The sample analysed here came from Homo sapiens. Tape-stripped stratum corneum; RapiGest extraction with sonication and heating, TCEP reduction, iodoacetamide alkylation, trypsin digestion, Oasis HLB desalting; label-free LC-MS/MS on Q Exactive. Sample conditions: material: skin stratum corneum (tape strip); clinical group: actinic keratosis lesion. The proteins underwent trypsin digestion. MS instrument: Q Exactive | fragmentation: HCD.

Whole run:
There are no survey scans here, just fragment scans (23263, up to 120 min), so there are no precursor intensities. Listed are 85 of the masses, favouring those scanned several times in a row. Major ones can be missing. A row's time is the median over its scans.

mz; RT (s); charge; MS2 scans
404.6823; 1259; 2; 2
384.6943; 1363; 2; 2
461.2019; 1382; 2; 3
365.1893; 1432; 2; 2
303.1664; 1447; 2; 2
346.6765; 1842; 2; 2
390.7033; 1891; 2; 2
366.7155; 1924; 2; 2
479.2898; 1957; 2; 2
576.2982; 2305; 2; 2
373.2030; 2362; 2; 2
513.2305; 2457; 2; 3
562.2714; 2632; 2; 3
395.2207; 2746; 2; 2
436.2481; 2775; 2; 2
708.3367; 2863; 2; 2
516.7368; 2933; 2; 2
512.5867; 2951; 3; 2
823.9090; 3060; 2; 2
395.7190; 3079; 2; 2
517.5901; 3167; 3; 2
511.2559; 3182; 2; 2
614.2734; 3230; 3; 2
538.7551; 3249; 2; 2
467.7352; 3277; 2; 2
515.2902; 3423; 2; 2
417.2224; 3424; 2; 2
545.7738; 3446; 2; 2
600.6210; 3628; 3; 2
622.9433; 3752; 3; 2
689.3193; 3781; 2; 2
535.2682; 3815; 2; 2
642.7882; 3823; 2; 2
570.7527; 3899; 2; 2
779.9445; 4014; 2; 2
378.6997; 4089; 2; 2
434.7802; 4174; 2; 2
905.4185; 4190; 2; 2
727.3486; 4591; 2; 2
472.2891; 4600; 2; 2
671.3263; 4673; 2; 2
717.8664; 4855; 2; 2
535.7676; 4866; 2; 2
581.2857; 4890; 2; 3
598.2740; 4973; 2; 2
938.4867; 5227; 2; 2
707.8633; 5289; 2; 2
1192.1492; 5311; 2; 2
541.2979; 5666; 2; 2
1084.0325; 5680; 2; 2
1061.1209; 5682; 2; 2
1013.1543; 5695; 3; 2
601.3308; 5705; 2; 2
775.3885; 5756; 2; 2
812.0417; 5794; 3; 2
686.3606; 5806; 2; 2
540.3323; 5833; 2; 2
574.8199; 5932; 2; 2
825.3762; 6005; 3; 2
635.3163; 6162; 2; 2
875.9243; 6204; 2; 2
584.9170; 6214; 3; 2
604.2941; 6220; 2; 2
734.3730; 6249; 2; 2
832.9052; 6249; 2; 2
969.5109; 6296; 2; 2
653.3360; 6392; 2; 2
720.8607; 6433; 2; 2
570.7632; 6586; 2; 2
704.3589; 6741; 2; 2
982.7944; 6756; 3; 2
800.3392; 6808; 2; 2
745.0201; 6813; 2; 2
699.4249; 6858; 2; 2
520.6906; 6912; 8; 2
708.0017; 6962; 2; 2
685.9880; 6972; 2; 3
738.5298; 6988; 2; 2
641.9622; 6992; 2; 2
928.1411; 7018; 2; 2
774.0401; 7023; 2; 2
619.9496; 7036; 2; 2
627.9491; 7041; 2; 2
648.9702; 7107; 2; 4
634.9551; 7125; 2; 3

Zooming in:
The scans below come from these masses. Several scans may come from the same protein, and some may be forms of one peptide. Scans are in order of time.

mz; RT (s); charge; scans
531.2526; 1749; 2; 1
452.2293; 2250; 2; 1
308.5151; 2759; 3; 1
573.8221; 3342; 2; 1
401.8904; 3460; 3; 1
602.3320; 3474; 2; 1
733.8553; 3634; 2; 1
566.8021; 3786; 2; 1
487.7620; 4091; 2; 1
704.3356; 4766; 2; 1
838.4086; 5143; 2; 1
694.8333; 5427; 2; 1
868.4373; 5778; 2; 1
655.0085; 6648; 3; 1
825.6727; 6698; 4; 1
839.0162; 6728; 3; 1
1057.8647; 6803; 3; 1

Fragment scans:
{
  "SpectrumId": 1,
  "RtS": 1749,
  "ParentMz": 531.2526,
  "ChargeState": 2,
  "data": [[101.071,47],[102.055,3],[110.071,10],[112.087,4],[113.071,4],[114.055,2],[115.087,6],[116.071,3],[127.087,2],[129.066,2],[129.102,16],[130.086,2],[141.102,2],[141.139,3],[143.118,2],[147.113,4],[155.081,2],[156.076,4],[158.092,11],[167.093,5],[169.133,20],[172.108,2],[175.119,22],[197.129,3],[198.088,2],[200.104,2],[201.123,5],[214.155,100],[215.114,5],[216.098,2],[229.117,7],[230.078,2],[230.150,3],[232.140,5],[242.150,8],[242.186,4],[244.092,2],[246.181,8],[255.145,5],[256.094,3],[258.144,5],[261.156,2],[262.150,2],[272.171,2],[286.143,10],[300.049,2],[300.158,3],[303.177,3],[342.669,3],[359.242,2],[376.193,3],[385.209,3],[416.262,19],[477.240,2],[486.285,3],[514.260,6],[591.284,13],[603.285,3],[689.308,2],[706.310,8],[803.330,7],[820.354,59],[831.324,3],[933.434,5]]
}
Best hit: (+57.02)-AINDNTNSR
Assignment confidence: strong
Runners-up: n/a
From: Transmembrane emp24 domain-containing protein 2 (TMED2, Q15363)
Ion assignments: y1+ +R at 175.119; y2+ +S at 262.150; y3+ +N at 376.193; y4+ +T at 477.240; y5+ +N at 591.284; y6+ +D at 706.310; y7+ +N at 820.354; y8+ +I at 933.434; b1+ +(+57.02)-A at 129.066; b2+ +I at 242.150; y1-NH3+ at 158.092; y7-NH3+ at 803.330; a1+ at 101.071; a2+ at 214.155; int(NT-H2O) at 198.088; int(NT) at 216.098; int(ND) at 230.078; imm R-NH3 at 112.087

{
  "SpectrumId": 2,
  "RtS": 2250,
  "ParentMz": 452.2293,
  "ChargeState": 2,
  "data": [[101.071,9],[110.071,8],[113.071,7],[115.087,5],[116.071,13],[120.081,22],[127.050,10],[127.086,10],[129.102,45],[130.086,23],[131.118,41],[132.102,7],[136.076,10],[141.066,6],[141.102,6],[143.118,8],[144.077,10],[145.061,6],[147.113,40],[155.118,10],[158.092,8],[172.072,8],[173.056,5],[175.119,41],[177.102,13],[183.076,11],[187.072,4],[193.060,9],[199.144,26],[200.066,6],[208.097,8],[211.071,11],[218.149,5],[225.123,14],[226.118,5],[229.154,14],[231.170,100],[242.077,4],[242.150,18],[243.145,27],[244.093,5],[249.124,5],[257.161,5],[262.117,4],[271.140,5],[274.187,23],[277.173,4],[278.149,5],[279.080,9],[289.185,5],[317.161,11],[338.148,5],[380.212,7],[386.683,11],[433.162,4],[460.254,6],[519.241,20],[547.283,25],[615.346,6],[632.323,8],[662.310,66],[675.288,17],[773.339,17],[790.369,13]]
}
Best hit: LQDSGEVR
Assignment confidence: very strong
Runners-up: n/a
From: Eukaryotic translation initiation factor 5A-1 (EIF5A, P63241)
Ion assignments: y1+ +R at 175.119; y2+ +V at 274.187; y4+ +GE at 460.254; y5+ +S at 547.283; y6+ +D at 662.310; y7+ +Q at 790.369; b2+ +LQ at 242.150; y1-NH3+ at 158.092; y2-NH3+ at 257.161; y7-NH3+ at 773.339; y7-H2O++ at 386.683; b2-NH3+ at 225.123; imm Q at 101.071

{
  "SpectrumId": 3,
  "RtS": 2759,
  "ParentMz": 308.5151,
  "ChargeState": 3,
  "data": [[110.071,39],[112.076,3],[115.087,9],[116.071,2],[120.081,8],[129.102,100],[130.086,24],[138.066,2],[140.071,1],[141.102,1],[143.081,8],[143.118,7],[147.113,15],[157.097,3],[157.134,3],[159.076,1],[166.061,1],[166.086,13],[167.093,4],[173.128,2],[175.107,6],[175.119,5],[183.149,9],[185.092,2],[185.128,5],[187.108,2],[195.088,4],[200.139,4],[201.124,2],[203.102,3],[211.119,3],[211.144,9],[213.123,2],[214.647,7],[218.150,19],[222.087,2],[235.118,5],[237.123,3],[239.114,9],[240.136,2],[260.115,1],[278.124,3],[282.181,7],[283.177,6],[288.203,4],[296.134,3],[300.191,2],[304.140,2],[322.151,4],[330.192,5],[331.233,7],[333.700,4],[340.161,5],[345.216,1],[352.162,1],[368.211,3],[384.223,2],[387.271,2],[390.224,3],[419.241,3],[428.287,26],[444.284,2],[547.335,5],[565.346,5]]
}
Best hit: (+57.02)-VTTHPLAK
Assignment confidence: strong
Runners-up: n/a
From: Parkinson disease protein 7 (PARK7, Q99497)
Ion assignments: y1+ +K at 147.113; y2+ +A at 218.150; y3+ +L at 331.233; y4+ +P at 428.287; y4++ at 214.647; y5+ +H at 565.346; y5++ at 283.177; y6++ +T at 333.700; y7++ +T at 384.223; b1+ +(+57.02)-V at 157.097; y1-NH3+ at 130.086; y2-H2O+ at 200.139; y2-NH3+ at 201.124; b2-H2O+ at 240.136; a1+ at 129.102; int(LA-CO) at 157.134; int(TT-CO) at 175.107; int(PL-CO) at 183.149; int(TT-H2O) at 185.092; int(LA) at 185.128; int(TT) at 203.102; int(TH-CO) at 211.119; int(PL) at 211.144; int(HP) at 235.118; int(TH) at 239.114; int(PLA) at 282.181; int(TTH-H2O) at 322.151; int(TTH) at 340.161; int(HPLA) at 419.241; imm H at 110.071

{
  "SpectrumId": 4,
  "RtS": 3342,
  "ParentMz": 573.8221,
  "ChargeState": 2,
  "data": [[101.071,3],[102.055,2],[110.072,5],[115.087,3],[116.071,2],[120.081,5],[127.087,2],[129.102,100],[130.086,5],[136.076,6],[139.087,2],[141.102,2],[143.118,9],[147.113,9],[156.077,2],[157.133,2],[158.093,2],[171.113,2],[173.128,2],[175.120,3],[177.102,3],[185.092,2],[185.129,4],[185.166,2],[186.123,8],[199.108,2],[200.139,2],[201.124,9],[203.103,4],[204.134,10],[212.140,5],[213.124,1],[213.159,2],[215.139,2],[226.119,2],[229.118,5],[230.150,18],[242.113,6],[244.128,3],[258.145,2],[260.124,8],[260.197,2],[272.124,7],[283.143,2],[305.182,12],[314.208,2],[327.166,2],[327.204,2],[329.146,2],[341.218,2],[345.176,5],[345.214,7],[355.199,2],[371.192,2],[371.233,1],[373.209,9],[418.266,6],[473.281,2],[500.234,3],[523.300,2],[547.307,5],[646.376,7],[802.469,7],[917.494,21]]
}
Best hit: TKDGVVEITGK
Assignment confidence: very strong
Runners-up: n/a
From: Heat shock protein beta-1 (HSPB1, P04792)
Ion assignments: y1+ +K at 147.113; y2+ +G at 204.134; y3+ +T at 305.182; y4+ +I at 418.266; y5+ +E at 547.307; y6+ +V at 646.376; y8+ +GV at 802.469; y9+ +D at 917.494; y10++ +K at 523.300; b2+ +TK at 230.150; b3+ +D at 345.176; y1-H2O+ at 129.102; y1-NH3+ at 130.086; y2-H2O+ at 186.123; b2-H2O+ at 212.140; b2-NH3+ at 213.124; b3-H2O+ at 327.166; int(DGV) at 272.124; int(DGVV) at 371.192; imm E at 102.055

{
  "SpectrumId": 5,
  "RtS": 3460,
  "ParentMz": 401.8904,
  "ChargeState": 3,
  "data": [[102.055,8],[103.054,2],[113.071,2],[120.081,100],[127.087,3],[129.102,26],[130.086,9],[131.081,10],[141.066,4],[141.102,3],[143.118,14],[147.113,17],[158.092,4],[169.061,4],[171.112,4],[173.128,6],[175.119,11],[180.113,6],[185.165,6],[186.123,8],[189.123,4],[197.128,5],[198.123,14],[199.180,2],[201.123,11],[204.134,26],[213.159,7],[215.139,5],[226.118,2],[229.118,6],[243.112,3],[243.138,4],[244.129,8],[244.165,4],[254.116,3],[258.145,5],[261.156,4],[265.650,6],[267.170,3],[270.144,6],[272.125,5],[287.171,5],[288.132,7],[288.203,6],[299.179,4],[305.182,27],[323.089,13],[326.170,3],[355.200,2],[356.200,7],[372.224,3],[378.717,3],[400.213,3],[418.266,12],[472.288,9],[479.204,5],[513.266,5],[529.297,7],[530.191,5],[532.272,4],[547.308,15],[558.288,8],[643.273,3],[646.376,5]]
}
Against scan 4, the neutral mass is about 57.02 Da heavier. The peaks in common include scan 4's y1+, y2+, y3+, y4+, y5+ and y6+. Shifted by that mass: scan 4's b2+ to 287.171.
Best hit: (+57.02)-TKDGVVEITGK
Assignment confidence: moderate
Runners-up: n/a
From: Heat shock protein beta-1 (HSPB1, P04792), if the peptide is right
Ion assignments: y1+ +K at 147.113; y2+ +G at 204.134; y3+ +T at 305.182; y4+ +I at 418.266; y5+ +E at 547.308; y6+ +V at 646.376; b2+ +(+57.02)-TK at 287.171; b5+ +DGV at 558.288; y1-H2O+ at 129.102; y1-NH3+ at 130.086; y2-H2O+ at 186.123; y4-NH3++ at 201.123; y5-H2O+ at 529.297; b2-NH3+ at 270.144; a1+ at 131.081; int(DGV) at 272.125; imm E at 102.055

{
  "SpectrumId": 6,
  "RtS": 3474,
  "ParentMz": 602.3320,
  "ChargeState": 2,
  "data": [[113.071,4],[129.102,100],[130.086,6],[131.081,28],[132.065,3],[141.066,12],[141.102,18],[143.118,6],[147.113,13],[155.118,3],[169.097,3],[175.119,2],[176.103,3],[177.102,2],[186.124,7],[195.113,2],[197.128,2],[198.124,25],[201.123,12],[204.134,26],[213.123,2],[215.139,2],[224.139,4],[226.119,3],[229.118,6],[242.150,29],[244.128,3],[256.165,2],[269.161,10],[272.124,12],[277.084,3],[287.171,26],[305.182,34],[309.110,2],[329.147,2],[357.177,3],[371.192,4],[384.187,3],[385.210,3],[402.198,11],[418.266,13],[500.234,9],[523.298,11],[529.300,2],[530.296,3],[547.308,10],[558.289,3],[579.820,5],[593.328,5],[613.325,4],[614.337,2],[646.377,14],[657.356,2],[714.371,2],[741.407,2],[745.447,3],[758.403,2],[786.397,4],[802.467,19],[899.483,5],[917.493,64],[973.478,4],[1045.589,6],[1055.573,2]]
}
Compared with scan 4, the neutral mass is about 57.02 Da heavier. The peaks in common include scan 4's y2+, y3+, y4+, y5+, y6+, y8+, y9+ and y10++. Moved by the same mass: scan 4's b2+ to 287.171, b3+ to 402.198.
Best hit: (+57.02)-TKDGVVEITGK
Assignment confidence: strong
Runners-up: n/a
From: Heat shock protein beta-1 (HSPB1, P04792)
Ion assignments: y1+ +K at 147.113; y2+ +G at 204.134; y3+ +T at 305.182; y4+ +I at 418.266; y5+ +E at 547.308; y6+ +V at 646.377; y7+ +V at 745.447; y8+ +G at 802.467; y9+ +D at 917.493; y10+ +K at 1045.589; y10++ at 523.298; b2+ +(+57.02)-TK at 287.171; b3+ +D at 402.198; b5+ +GV at 558.289; b6+ +V at 657.356; b7+ +E at 786.397; b8+ +I at 899.483; y1-H2O+ at 129.102; y1-NH3+ at 130.086; y2-H2O+ at 186.124; y5-H2O+ at 529.300; b2-H2O+ at 269.161; b3-H2O+ at 384.187; a1+ at 131.081; a5+ at 530.296; a7+ at 758.403; precursor-H2O++ at 593.328; int(IT-H2O) at 197.128; int(VE-CO) at 201.123; int(IT) at 215.139; int(VE) at 229.118; int(KD) at 244.128; int(GVV) at 256.165; int(DGV) at 272.124; int(DGVV) at 371.192; int(GVVE) at 385.210

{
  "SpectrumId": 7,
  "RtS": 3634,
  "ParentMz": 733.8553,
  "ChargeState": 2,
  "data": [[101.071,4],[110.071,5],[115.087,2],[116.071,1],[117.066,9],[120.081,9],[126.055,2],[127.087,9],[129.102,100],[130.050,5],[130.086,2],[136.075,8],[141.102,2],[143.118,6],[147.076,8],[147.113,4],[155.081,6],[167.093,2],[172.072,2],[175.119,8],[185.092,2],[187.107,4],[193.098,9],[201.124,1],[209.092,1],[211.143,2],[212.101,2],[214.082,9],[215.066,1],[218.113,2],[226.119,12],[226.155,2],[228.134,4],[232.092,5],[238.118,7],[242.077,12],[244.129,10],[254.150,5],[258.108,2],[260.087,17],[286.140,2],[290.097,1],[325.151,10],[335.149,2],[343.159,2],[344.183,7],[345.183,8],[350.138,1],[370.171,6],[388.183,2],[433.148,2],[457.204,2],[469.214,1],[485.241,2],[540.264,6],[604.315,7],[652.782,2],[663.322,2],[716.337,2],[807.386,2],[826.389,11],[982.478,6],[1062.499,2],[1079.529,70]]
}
Best hit: (+57.02)-SDKPGVYTNIC(+57.02)R
Assignment confidence: moderate
Runners-up: n/a
From: Kallikrein-8 (KLK8, O60259), if the peptide is right
Ion assignments: y1+ +R at 175.119; y2+ +C(+57.02) at 335.149; y5+ +TNI at 663.322; y6+ +Y at 826.389; y8+ +GV at 982.478; y9+ +P at 1079.529; y9++ at 540.264; y10++ +K at 604.315; b2+ +(+57.02)-SD at 260.087; b3+ +K at 388.183; y9-NH3+ at 1062.499; b2-H2O+ at 242.077; b3-H2O+ at 370.171; a1+ at 117.066; a2+ at 232.092; int(PGV) at 254.150; imm Y at 136.075

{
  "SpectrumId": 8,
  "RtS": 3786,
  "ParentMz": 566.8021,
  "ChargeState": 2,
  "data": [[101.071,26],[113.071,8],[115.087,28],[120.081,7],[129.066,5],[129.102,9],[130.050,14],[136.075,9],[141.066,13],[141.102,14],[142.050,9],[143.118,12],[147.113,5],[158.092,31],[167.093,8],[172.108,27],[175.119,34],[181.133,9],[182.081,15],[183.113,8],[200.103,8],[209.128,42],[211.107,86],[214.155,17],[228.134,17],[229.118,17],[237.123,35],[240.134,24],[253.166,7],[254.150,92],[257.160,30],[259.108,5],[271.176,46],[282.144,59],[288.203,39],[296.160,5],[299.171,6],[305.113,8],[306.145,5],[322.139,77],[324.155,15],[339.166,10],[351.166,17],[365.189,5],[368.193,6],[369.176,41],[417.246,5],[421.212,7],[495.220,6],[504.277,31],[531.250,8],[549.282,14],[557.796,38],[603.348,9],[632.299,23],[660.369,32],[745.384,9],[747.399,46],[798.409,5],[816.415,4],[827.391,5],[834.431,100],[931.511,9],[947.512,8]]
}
Best hit: (+57.02)-QLSSGVSEIR
Assignment confidence: moderate
Runners-up: n/a
From: Heat shock protein beta-1 (HSPB1, P04792), if the peptide is right
Ion assignments: y1+ +R at 175.119; y2+ +I at 288.203; y3+ +E at 417.246; y4+ +S at 504.277; y5+ +V at 603.348; y6+ +G at 660.369; y7+ +S at 747.399; y8+ +S at 834.431; y9+ +L at 947.512; b2+ +(+57.02)-QL at 299.171; y8-H2O+ at 816.415; b2-NH3+ at 282.144; b3-H2O+ at 368.193; b3-NH3+ at 369.176; b8-H2O+ at 827.391; a1+ at 158.092; a2+ at 271.176; precursor-H2O++ at 557.796; imm Q at 101.071

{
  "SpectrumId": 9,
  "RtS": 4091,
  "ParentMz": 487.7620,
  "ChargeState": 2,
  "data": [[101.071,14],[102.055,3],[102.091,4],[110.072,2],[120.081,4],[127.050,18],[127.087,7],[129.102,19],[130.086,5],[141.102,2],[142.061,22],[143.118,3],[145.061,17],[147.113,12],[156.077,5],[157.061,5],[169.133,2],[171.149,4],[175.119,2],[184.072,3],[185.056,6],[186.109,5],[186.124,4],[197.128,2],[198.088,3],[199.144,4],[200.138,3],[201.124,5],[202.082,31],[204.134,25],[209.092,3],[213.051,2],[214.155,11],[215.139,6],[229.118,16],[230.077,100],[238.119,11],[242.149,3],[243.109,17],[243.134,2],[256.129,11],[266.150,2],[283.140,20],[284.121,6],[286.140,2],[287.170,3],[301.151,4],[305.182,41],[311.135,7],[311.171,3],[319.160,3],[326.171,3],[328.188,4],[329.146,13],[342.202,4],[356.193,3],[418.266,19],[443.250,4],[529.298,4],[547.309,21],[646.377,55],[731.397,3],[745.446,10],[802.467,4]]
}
Relative to scan 4, the neutral mass is about 172.12 Da lighter. The peaks in common include scan 4's y1+, y2+, y3+, y4+, y5+, y6+ and y8+.
Best hit: (+57.02)-DGVVEITGK
Assignment confidence: strong
Runners-up: D(+57.02)GVVEITGK (very weak)
From: Heat shock protein beta-1 (HSPB1, P04792)
Ion assignments for the first candidate: y1+ +K at 147.113; y2+ +G at 204.134; y3+ +T at 305.182; y4+ +I at 418.266; y5+ +E at 547.309; y6+ +V at 646.377; y7+ +V at 745.446; y8+ +G at 802.467; b2+ +(+57.02)-DG at 230.077; b3+ +V at 329.146; y1-H2O+ at 129.102; y1-NH3+ at 130.086; y2-H2O+ at 186.124; y3-H2O+ at 287.170; y4-NH3++ at 201.124; y5-H2O+ at 529.298; b3-H2O+ at 311.135; a1+ at 145.061; a2+ at 202.082; a3+ at 301.151; int(VV-CO) at 171.149; int(IT-H2O) at 197.128; int(VV) at 199.144; int(IT) at 215.139; int(VE) at 229.118; int(EI) at 243.134; int(VVE) at 328.188; int(VEI) at 342.202; int(VEIT) at 443.250; imm E at 102.055

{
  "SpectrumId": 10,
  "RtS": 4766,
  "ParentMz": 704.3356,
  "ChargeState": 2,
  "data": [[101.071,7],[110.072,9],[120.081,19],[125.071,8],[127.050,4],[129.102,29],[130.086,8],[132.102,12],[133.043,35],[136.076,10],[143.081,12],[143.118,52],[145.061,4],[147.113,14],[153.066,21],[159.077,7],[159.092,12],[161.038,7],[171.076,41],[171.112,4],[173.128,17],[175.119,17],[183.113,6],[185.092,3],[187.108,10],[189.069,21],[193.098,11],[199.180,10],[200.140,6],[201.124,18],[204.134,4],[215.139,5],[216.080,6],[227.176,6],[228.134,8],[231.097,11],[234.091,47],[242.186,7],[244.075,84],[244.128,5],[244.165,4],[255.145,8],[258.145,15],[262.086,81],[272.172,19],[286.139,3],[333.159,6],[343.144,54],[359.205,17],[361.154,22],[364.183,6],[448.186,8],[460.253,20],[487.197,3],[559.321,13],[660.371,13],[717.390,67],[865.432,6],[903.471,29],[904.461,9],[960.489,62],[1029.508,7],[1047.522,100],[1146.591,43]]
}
Best hit: C(+57.02)TVSGWGTVTSPR
Assignment confidence: very strong
Runners-up: n/a
From: Kallikrein-8 (KLK8, O60259)
Ion assignments: y1+ +R at 175.119; y2+ +P at 272.172; y3+ +S at 359.205; y4+ +T at 460.253; y5+ +V at 559.321; y6+ +T at 660.371; y7+ +G at 717.390; y8+ +W at 903.471; y9+ +G at 960.489; y10+ +S at 1047.522; y11+ +V at 1146.591; b2+ +C(+57.02)T at 262.086; b3+ +V at 361.154; b4+ +S at 448.186; y2-NH3+ at 255.145; y10-H2O+ at 1029.508; b2-H2O+ at 244.075; b3-H2O+ at 343.144; b5-H2O+ at 487.197; a1+ at 133.043; a2+ at 234.091; a3+ at 333.159; int(SG-H2O) at 127.050; int(SG) at 145.061; int(GT) at 159.077; int(TV-CO) at 173.128; int(TV-H2O) at 183.113; int(SP) at 185.092; int(VS) at 187.108; int(TV) at 201.124; int(VSG) at 244.128; int(GTV) at 258.145; int(TSP) at 286.139; imm W at 159.092

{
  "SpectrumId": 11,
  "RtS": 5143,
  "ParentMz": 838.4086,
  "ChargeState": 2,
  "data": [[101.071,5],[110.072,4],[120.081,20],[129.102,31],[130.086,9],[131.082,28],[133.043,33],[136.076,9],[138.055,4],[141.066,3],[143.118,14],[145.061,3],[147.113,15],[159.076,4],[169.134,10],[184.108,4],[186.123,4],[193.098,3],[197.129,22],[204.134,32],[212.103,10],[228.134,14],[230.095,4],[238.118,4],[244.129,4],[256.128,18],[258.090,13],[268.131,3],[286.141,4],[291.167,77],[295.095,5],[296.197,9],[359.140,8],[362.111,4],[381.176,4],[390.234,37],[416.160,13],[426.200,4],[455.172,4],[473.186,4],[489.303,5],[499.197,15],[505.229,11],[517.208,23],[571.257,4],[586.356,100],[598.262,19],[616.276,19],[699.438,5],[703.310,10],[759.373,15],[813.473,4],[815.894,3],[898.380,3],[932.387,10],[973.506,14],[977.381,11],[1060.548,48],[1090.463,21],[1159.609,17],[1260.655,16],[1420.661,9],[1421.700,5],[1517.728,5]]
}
Best hit: (+57.02)-TPC(+57.02)TVSC(+57.02)NIPVVSGK
Assignment confidence: strong
Runners-up: n/a
From: Fibrinogen beta chain (FGB, P02675)
Ion assignments: y1+ +K at 147.113; y2+ +G at 204.134; y3+ +S at 291.167; y4+ +V at 390.234; y5+ +V at 489.303; y6+ +P at 586.356; y7+ +I at 699.438; y8+ +N at 813.473; y9+ +C(+57.02) at 973.506; y10+ +S at 1060.548; y11+ +V at 1159.609; y12+ +T at 1260.655; y14+ +PC(+57.02) at 1517.728; y14++ at 759.373; b1+ +(+57.02)-T at 159.076; b2+ +P at 256.128; b3+ +C(+57.02) at 416.160; b4+ +T at 517.208; b5+ +V at 616.276; b6+ +S at 703.310; b8+ +C(+57.02)N at 977.381; b9+ +I at 1090.463; y1-H2O+ at 129.102; y1-NH3+ at 130.086; y2-H2O+ at 186.123; b2-H2O+ at 238.118; b4-H2O+ at 499.197; b5-H2O+ at 598.262; a1+ at 131.082; a2+ at 228.134; int(SG) at 145.061; int(PV-CO) at 169.134; int(PV) at 197.129; int(PC(+57.02)-CO) at 230.095; int(VSG) at 244.129; int(PC(+57.02)) at 258.090; int(PVV) at 296.197; int(PC(+57.02)T) at 359.140; int(SC(+57.02)N) at 362.111; imm C(cam) at 133.043

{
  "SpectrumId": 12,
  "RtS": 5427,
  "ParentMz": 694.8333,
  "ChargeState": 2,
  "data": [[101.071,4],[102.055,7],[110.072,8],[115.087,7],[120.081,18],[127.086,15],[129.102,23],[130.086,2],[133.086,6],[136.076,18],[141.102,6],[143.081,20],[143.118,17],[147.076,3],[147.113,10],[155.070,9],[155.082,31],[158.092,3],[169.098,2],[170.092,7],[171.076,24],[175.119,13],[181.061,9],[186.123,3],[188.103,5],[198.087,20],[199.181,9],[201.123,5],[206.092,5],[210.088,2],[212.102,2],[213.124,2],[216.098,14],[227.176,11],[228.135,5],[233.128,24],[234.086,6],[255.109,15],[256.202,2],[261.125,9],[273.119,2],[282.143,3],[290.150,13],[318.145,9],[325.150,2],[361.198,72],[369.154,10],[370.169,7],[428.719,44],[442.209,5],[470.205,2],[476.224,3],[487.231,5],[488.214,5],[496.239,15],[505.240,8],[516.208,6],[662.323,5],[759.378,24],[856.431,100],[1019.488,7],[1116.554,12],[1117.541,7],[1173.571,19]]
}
Best hit: (+57.02)-GTGPYPPSVDWR
Assignment confidence: moderate
Runners-up: n/a
From: Pro-cathepsin H (CTSH, P09668), if the peptide is right
Ion assignments: y1+ +R at 175.119; y2+ +W at 361.198; y3+ +D at 476.224; y5+ +SV at 662.323; y6+ +P at 759.378; y7+ +P at 856.431; y7++ at 428.719; y8+ +Y at 1019.488; y9+ +P at 1116.554; y10+ +G at 1173.571; b2+ +(+57.02)-GT at 216.098; b3+ +G at 273.119; b4+ +P at 370.169; y1-NH3+ at 158.092; b2-H2O+ at 198.087; b3-H2O+ at 255.109; a2+ at 188.103; int(GP-CO) at 127.086; int(GP) at 155.082; int(PY-CO) at 233.128; int(PY) at 261.125; int(PPS) at 282.143; int(GPY) at 318.145; int(SVDW) at 488.214; int(PPSVD) at 496.239; imm Y at 136.076

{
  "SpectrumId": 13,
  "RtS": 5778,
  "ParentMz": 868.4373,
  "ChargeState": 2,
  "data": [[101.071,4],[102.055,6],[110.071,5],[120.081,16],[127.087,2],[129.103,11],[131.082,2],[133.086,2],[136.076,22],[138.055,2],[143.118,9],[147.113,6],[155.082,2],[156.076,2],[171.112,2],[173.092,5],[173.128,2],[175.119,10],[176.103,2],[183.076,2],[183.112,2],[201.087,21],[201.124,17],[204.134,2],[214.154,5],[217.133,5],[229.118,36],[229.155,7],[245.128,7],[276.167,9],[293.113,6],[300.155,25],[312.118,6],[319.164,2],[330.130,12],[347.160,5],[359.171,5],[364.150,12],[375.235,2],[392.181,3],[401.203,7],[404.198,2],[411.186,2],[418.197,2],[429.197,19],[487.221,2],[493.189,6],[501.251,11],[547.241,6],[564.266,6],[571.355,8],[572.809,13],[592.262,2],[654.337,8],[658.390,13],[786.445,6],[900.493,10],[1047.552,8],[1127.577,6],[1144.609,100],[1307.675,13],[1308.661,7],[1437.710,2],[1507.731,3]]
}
Best hit: VEAEYPFNQSPVVTR
Assignment confidence: very strong
Runners-up: n/a
From: Secreted Ly-6/uPAR-related protein 1 (SLURP1, P55000)
Ion assignments: y1+ +R at 175.119; y2+ +T at 276.167; y3+ +V at 375.235; y5+ +PV at 571.355; y6+ +S at 658.390; y7+ +Q at 786.445; y8+ +N at 900.493; y9+ +F at 1047.552; y10+ +P at 1144.609; y10++ at 572.809; y11+ +Y at 1307.675; y11++ at 654.337; b2+ +VE at 229.118; b3+ +A at 300.155; b4+ +E at 429.197; b5+ +Y at 592.262; y10-NH3+ at 1127.577; b4-H2O+ at 411.186; a2+ at 201.124; a4+ at 401.203; a5+ at 564.266; int(EA-CO) at 173.092; int(EA-H2O) at 183.076; int(EA) at 201.087; int(PF-CO) at 217.133; int(PF) at 245.128; int(EY) at 293.113; int(EAE-H2O) at 312.118; int(EAE) at 330.130; int(PFN) at 359.171; int(AEY) at 364.150; int(EAEY) at 493.189; imm Q at 101.071; imm E at 102.055; imm F at 120.081; imm Y at 136.076

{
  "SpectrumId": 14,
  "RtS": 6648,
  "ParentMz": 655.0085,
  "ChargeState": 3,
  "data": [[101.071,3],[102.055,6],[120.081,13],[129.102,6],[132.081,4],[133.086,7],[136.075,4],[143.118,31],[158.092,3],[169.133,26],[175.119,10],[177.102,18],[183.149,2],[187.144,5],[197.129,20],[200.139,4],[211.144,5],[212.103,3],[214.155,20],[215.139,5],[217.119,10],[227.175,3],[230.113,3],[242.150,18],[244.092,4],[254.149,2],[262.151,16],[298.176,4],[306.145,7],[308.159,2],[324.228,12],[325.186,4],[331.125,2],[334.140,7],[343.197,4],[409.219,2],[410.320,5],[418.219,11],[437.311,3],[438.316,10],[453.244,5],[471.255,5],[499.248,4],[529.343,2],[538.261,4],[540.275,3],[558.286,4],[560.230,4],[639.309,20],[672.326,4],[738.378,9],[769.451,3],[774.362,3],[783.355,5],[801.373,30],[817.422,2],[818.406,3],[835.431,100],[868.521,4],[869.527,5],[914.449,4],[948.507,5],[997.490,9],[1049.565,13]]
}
Best hit: (+57.02)-LATQSNEITIPVTFESR
Assignment confidence: moderate
Runners-up: n/a
From: Heat shock protein beta-1 (HSPB1, P04792), if the peptide is right
Ion assignments: y1+ +R at 175.119; y2+ +S at 262.151; y4+ +FE at 538.261; y5+ +T at 639.309; y6+ +V at 738.378; y7+ +P at 835.431; y7++ at 418.219; y8+ +I at 948.507; y9+ +T at 1049.565; b2+ +(+57.02)-LA at 242.150; b3+ +T at 343.197; b4+ +Q at 471.255; b5+ +S at 558.286; b6+ +N at 672.326; b7+ +E at 801.373; b8+ +I at 914.449; y1-NH3+ at 158.092; y7-H2O+ at 817.422; y7-NH3+ at 818.406; b3-H2O+ at 325.186; b4-H2O+ at 453.244; b5-H2O+ at 540.275; b7-H2O+ at 783.355; b9-H2O+ at 997.490; a1+ at 143.118; a2+ at 214.155; int(PV-CO) at 169.133; int(IP-CO) at 183.149; int(IT-CO) at 187.144; int(PV) at 197.129; int(IP) at 211.144; int(TQ-H2O) at 212.103; int(IT) at 215.139; int(TQ) at 230.113; int(NE) at 244.092; int(PVT) at 298.176; int(SNE) at 331.125; imm Q at 101.071; imm E at 102.055; imm F at 120.081

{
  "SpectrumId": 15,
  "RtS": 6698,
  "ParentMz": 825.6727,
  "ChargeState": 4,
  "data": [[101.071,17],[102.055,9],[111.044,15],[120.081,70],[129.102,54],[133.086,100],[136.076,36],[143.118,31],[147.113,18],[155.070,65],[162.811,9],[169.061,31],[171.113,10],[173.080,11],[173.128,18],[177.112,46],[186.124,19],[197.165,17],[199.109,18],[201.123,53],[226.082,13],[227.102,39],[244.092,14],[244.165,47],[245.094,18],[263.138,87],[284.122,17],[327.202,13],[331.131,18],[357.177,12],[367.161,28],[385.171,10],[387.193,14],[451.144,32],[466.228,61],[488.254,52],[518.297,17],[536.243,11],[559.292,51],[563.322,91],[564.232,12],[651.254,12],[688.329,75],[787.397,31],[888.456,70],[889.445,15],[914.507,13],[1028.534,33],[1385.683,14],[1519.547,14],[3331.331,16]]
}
Best hit: (+57.02)-KYTLPPGVDPTQVSSSLSPEGTLTVEAPM(+15.99)PK
Assignment confidence: very weak
Runners-up: n/a
From: Heat shock protein beta-1 (HSPB1, P04792), if the peptide is right
Ion assignments: y1+ +K at 147.113; y2+ +P at 244.165; y4+ +PM(+15.99) at 488.254; y5+ +A at 559.292; y6+ +E at 688.329; y7+ +V at 787.397; y8+ +T at 888.456; y13+ at 1385.683; b1+ +(+57.02)-K at 186.124; b4+ +YTL at 563.322; b9+ at 1028.534; y1-H2O+ at 129.102; y3-CH4SO+ at 327.202; int(PEG) at 284.122; int(PEGT) at 385.171; int(PPGVD) at 466.228; imm Q at 101.071; imm E at 102.055; imm Y at 136.076

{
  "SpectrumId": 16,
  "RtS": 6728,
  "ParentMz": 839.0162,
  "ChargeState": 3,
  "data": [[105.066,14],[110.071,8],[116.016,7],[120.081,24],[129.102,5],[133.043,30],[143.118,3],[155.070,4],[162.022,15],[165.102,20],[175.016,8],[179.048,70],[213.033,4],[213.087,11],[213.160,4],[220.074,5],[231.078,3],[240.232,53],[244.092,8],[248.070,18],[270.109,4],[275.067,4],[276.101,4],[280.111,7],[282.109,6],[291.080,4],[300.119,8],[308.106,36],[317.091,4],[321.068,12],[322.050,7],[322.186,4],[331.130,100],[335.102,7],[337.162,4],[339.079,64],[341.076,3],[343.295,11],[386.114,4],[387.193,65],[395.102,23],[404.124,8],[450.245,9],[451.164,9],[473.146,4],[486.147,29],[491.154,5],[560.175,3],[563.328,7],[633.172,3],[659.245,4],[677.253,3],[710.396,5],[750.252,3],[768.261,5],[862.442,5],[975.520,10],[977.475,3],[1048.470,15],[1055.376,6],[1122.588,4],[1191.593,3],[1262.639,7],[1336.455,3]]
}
Best hit: SC(+57.02)SSSC(+57.02)VATDPDSIGAAHLIFC(+57.02)C(+57.02)
Assignment confidence: strong
Runners-up: n/a
From: Secreted Ly-6/uPAR-related protein 1 (SLURP1, P55000)
Ion assignments: y1+ +C(+57.02) at 179.048; y2+ +C(+57.02) at 339.079; y3+ +F at 486.147; y9+ at 1048.470; b2+ +SC(+57.02) at 248.070; b3+ +S at 335.102; b7+ at 768.261; b10+ +ATD at 1055.376; y2-H2O+ at 321.068; b3-H2O+ at 317.091; b4-H2O+ at 404.124; b5-H2O+ at 491.154; b7-H2O+ at 750.252; a2+ at 220.074; int(PDS-H2O) at 282.109; int(PDS) at 300.119; int(AHL) at 322.186; int(GAAH) at 337.162; imm H at 110.071; imm F at 120.081; imm C(cam) at 133.043

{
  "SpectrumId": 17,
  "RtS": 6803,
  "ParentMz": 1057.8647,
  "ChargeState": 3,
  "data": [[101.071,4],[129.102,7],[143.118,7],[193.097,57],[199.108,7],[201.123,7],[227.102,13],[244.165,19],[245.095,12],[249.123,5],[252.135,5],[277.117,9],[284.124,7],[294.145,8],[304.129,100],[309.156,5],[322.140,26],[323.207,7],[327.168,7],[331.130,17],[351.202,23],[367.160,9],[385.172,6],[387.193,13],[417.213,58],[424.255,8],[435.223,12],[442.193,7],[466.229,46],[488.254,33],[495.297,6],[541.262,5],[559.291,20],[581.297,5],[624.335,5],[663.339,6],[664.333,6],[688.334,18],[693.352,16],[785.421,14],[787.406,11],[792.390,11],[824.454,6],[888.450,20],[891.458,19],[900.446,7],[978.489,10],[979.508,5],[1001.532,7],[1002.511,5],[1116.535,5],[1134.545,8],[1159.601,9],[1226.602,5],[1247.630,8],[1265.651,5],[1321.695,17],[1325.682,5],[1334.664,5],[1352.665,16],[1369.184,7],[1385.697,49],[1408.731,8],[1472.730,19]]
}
Best hit: (+57.02)-YTLPPGVDPTQVSSSLSPEGTLTVEAPM(+15.99)PK
Assignment confidence: moderate
Runners-up: n/a
From: Heat shock protein beta-1 (HSPB1, P04792), if the peptide is right
Ion assignments: y2+ +PK at 244.165; y4+ +PM(+15.99) at 488.254; y5+ +A at 559.291; y6+ +E at 688.334; y7+ +V at 787.406; y8+ +T at 888.450; y9+ +L at 1001.532; y11+ +GT at 1159.601; y13+ +PE at 1385.697; y13++ at 693.352; y14+ +S at 1472.730; y27++ at 1369.184; b2+ +(+57.02)-YT at 322.140; b3+ +L at 435.223; b7+ at 785.421; b8+ +D at 900.446; b11+ +PTQ at 1226.602; b12+ +V at 1325.682; y1-H2O+ at 129.102; y4-CH4SO+ at 424.255; y6-CH4SO+ at 624.335; y8-CH4SO+ at 824.454; y13-CH4SO+ at 1321.695; y14-CH4SO+ at 1408.731; b2-H2O+ at 304.129; b3-H2O+ at 417.213; a1+ at 193.097; a2+ at 294.145; int(PT) at 199.108; int(SL) at 201.123; int(PE) at 227.102; int(PM(+15.99)) at 245.095; int(PPG) at 252.135; int(PEG) at 284.124; int(PTQ-H2O) at 309.156; int(PTQ) at 327.168; int(PPGV) at 351.202; int(PEGT) at 385.172; int(DPTQ) at 442.193; int(PPGVD) at 466.229; imm Q at 101.071

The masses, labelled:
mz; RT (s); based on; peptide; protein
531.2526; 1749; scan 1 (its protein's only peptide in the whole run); (+57.02)-AINDNTNSR; TMED2 (rests on one peptide)
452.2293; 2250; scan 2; LQDSGEVR; EIF5A
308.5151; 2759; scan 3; (+57.02)-VTTHPLAK; PARK7
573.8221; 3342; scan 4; TKDGVVEITGK; HSPB1
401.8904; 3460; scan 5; (+57.02)-TKDGVVEITGK (uncertain); HSPB1, if the peptide is right
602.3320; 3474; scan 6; (+57.02)-TKDGVVEITGK; HSPB1
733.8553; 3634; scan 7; (+57.02)-SDKPGVYTNIC(+57.02)R (uncertain); KLK8, if the peptide is right
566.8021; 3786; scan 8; (+57.02)-QLSSGVSEIR (uncertain); HSPB1, if the peptide is right
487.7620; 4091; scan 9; (+57.02)-DGVVEITGK (site uncertain); HSPB1
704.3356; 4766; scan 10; C(+57.02)TVSGWGTVTSPR; KLK8
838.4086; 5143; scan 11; (+57.02)-TPC(+57.02)TVSC(+57.02)NIPVVSGK; FGB
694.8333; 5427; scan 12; (+57.02)-GTGPYPPSVDWR (uncertain); CTSH, if the peptide is right
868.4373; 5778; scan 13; VEAEYPFNQSPVVTR; SLURP1
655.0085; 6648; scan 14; (+57.02)-LATQSNEITIPVTFESR (uncertain); HSPB1, if the peptide is right
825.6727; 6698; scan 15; (+57.02)-KYTLPPGVDPTQVSSSLSPEGTLTVEAPM(+15.99)PK (only a guess); HSPB1, if the peptide is right
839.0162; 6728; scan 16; SC(+57.02)SSSC(+57.02)VATDPDSIGAAHLIFC(+57.02)C(+57.02); SLURP1
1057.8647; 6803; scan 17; (+57.02)-YTLPPGVDPTQVSSSLSPEGTLTVEAPM(+15.99)PK (uncertain); HSPB1, if the peptide is right

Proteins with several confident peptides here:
- Scans 4, 6 and 9: 2 peptides of Heat shock protein beta-1 (HSPB1, P04792). These scans cover residues 113-123 of its 205 residues. Scans 5, 8, 14, 15 and 17 may belong here too.
- Scans 13 and 16: 2 peptides of Secreted Ly-6/uPAR-related protein 1 (SLURP1, P55000). These scans cover residues 57-94 of its 103 residues.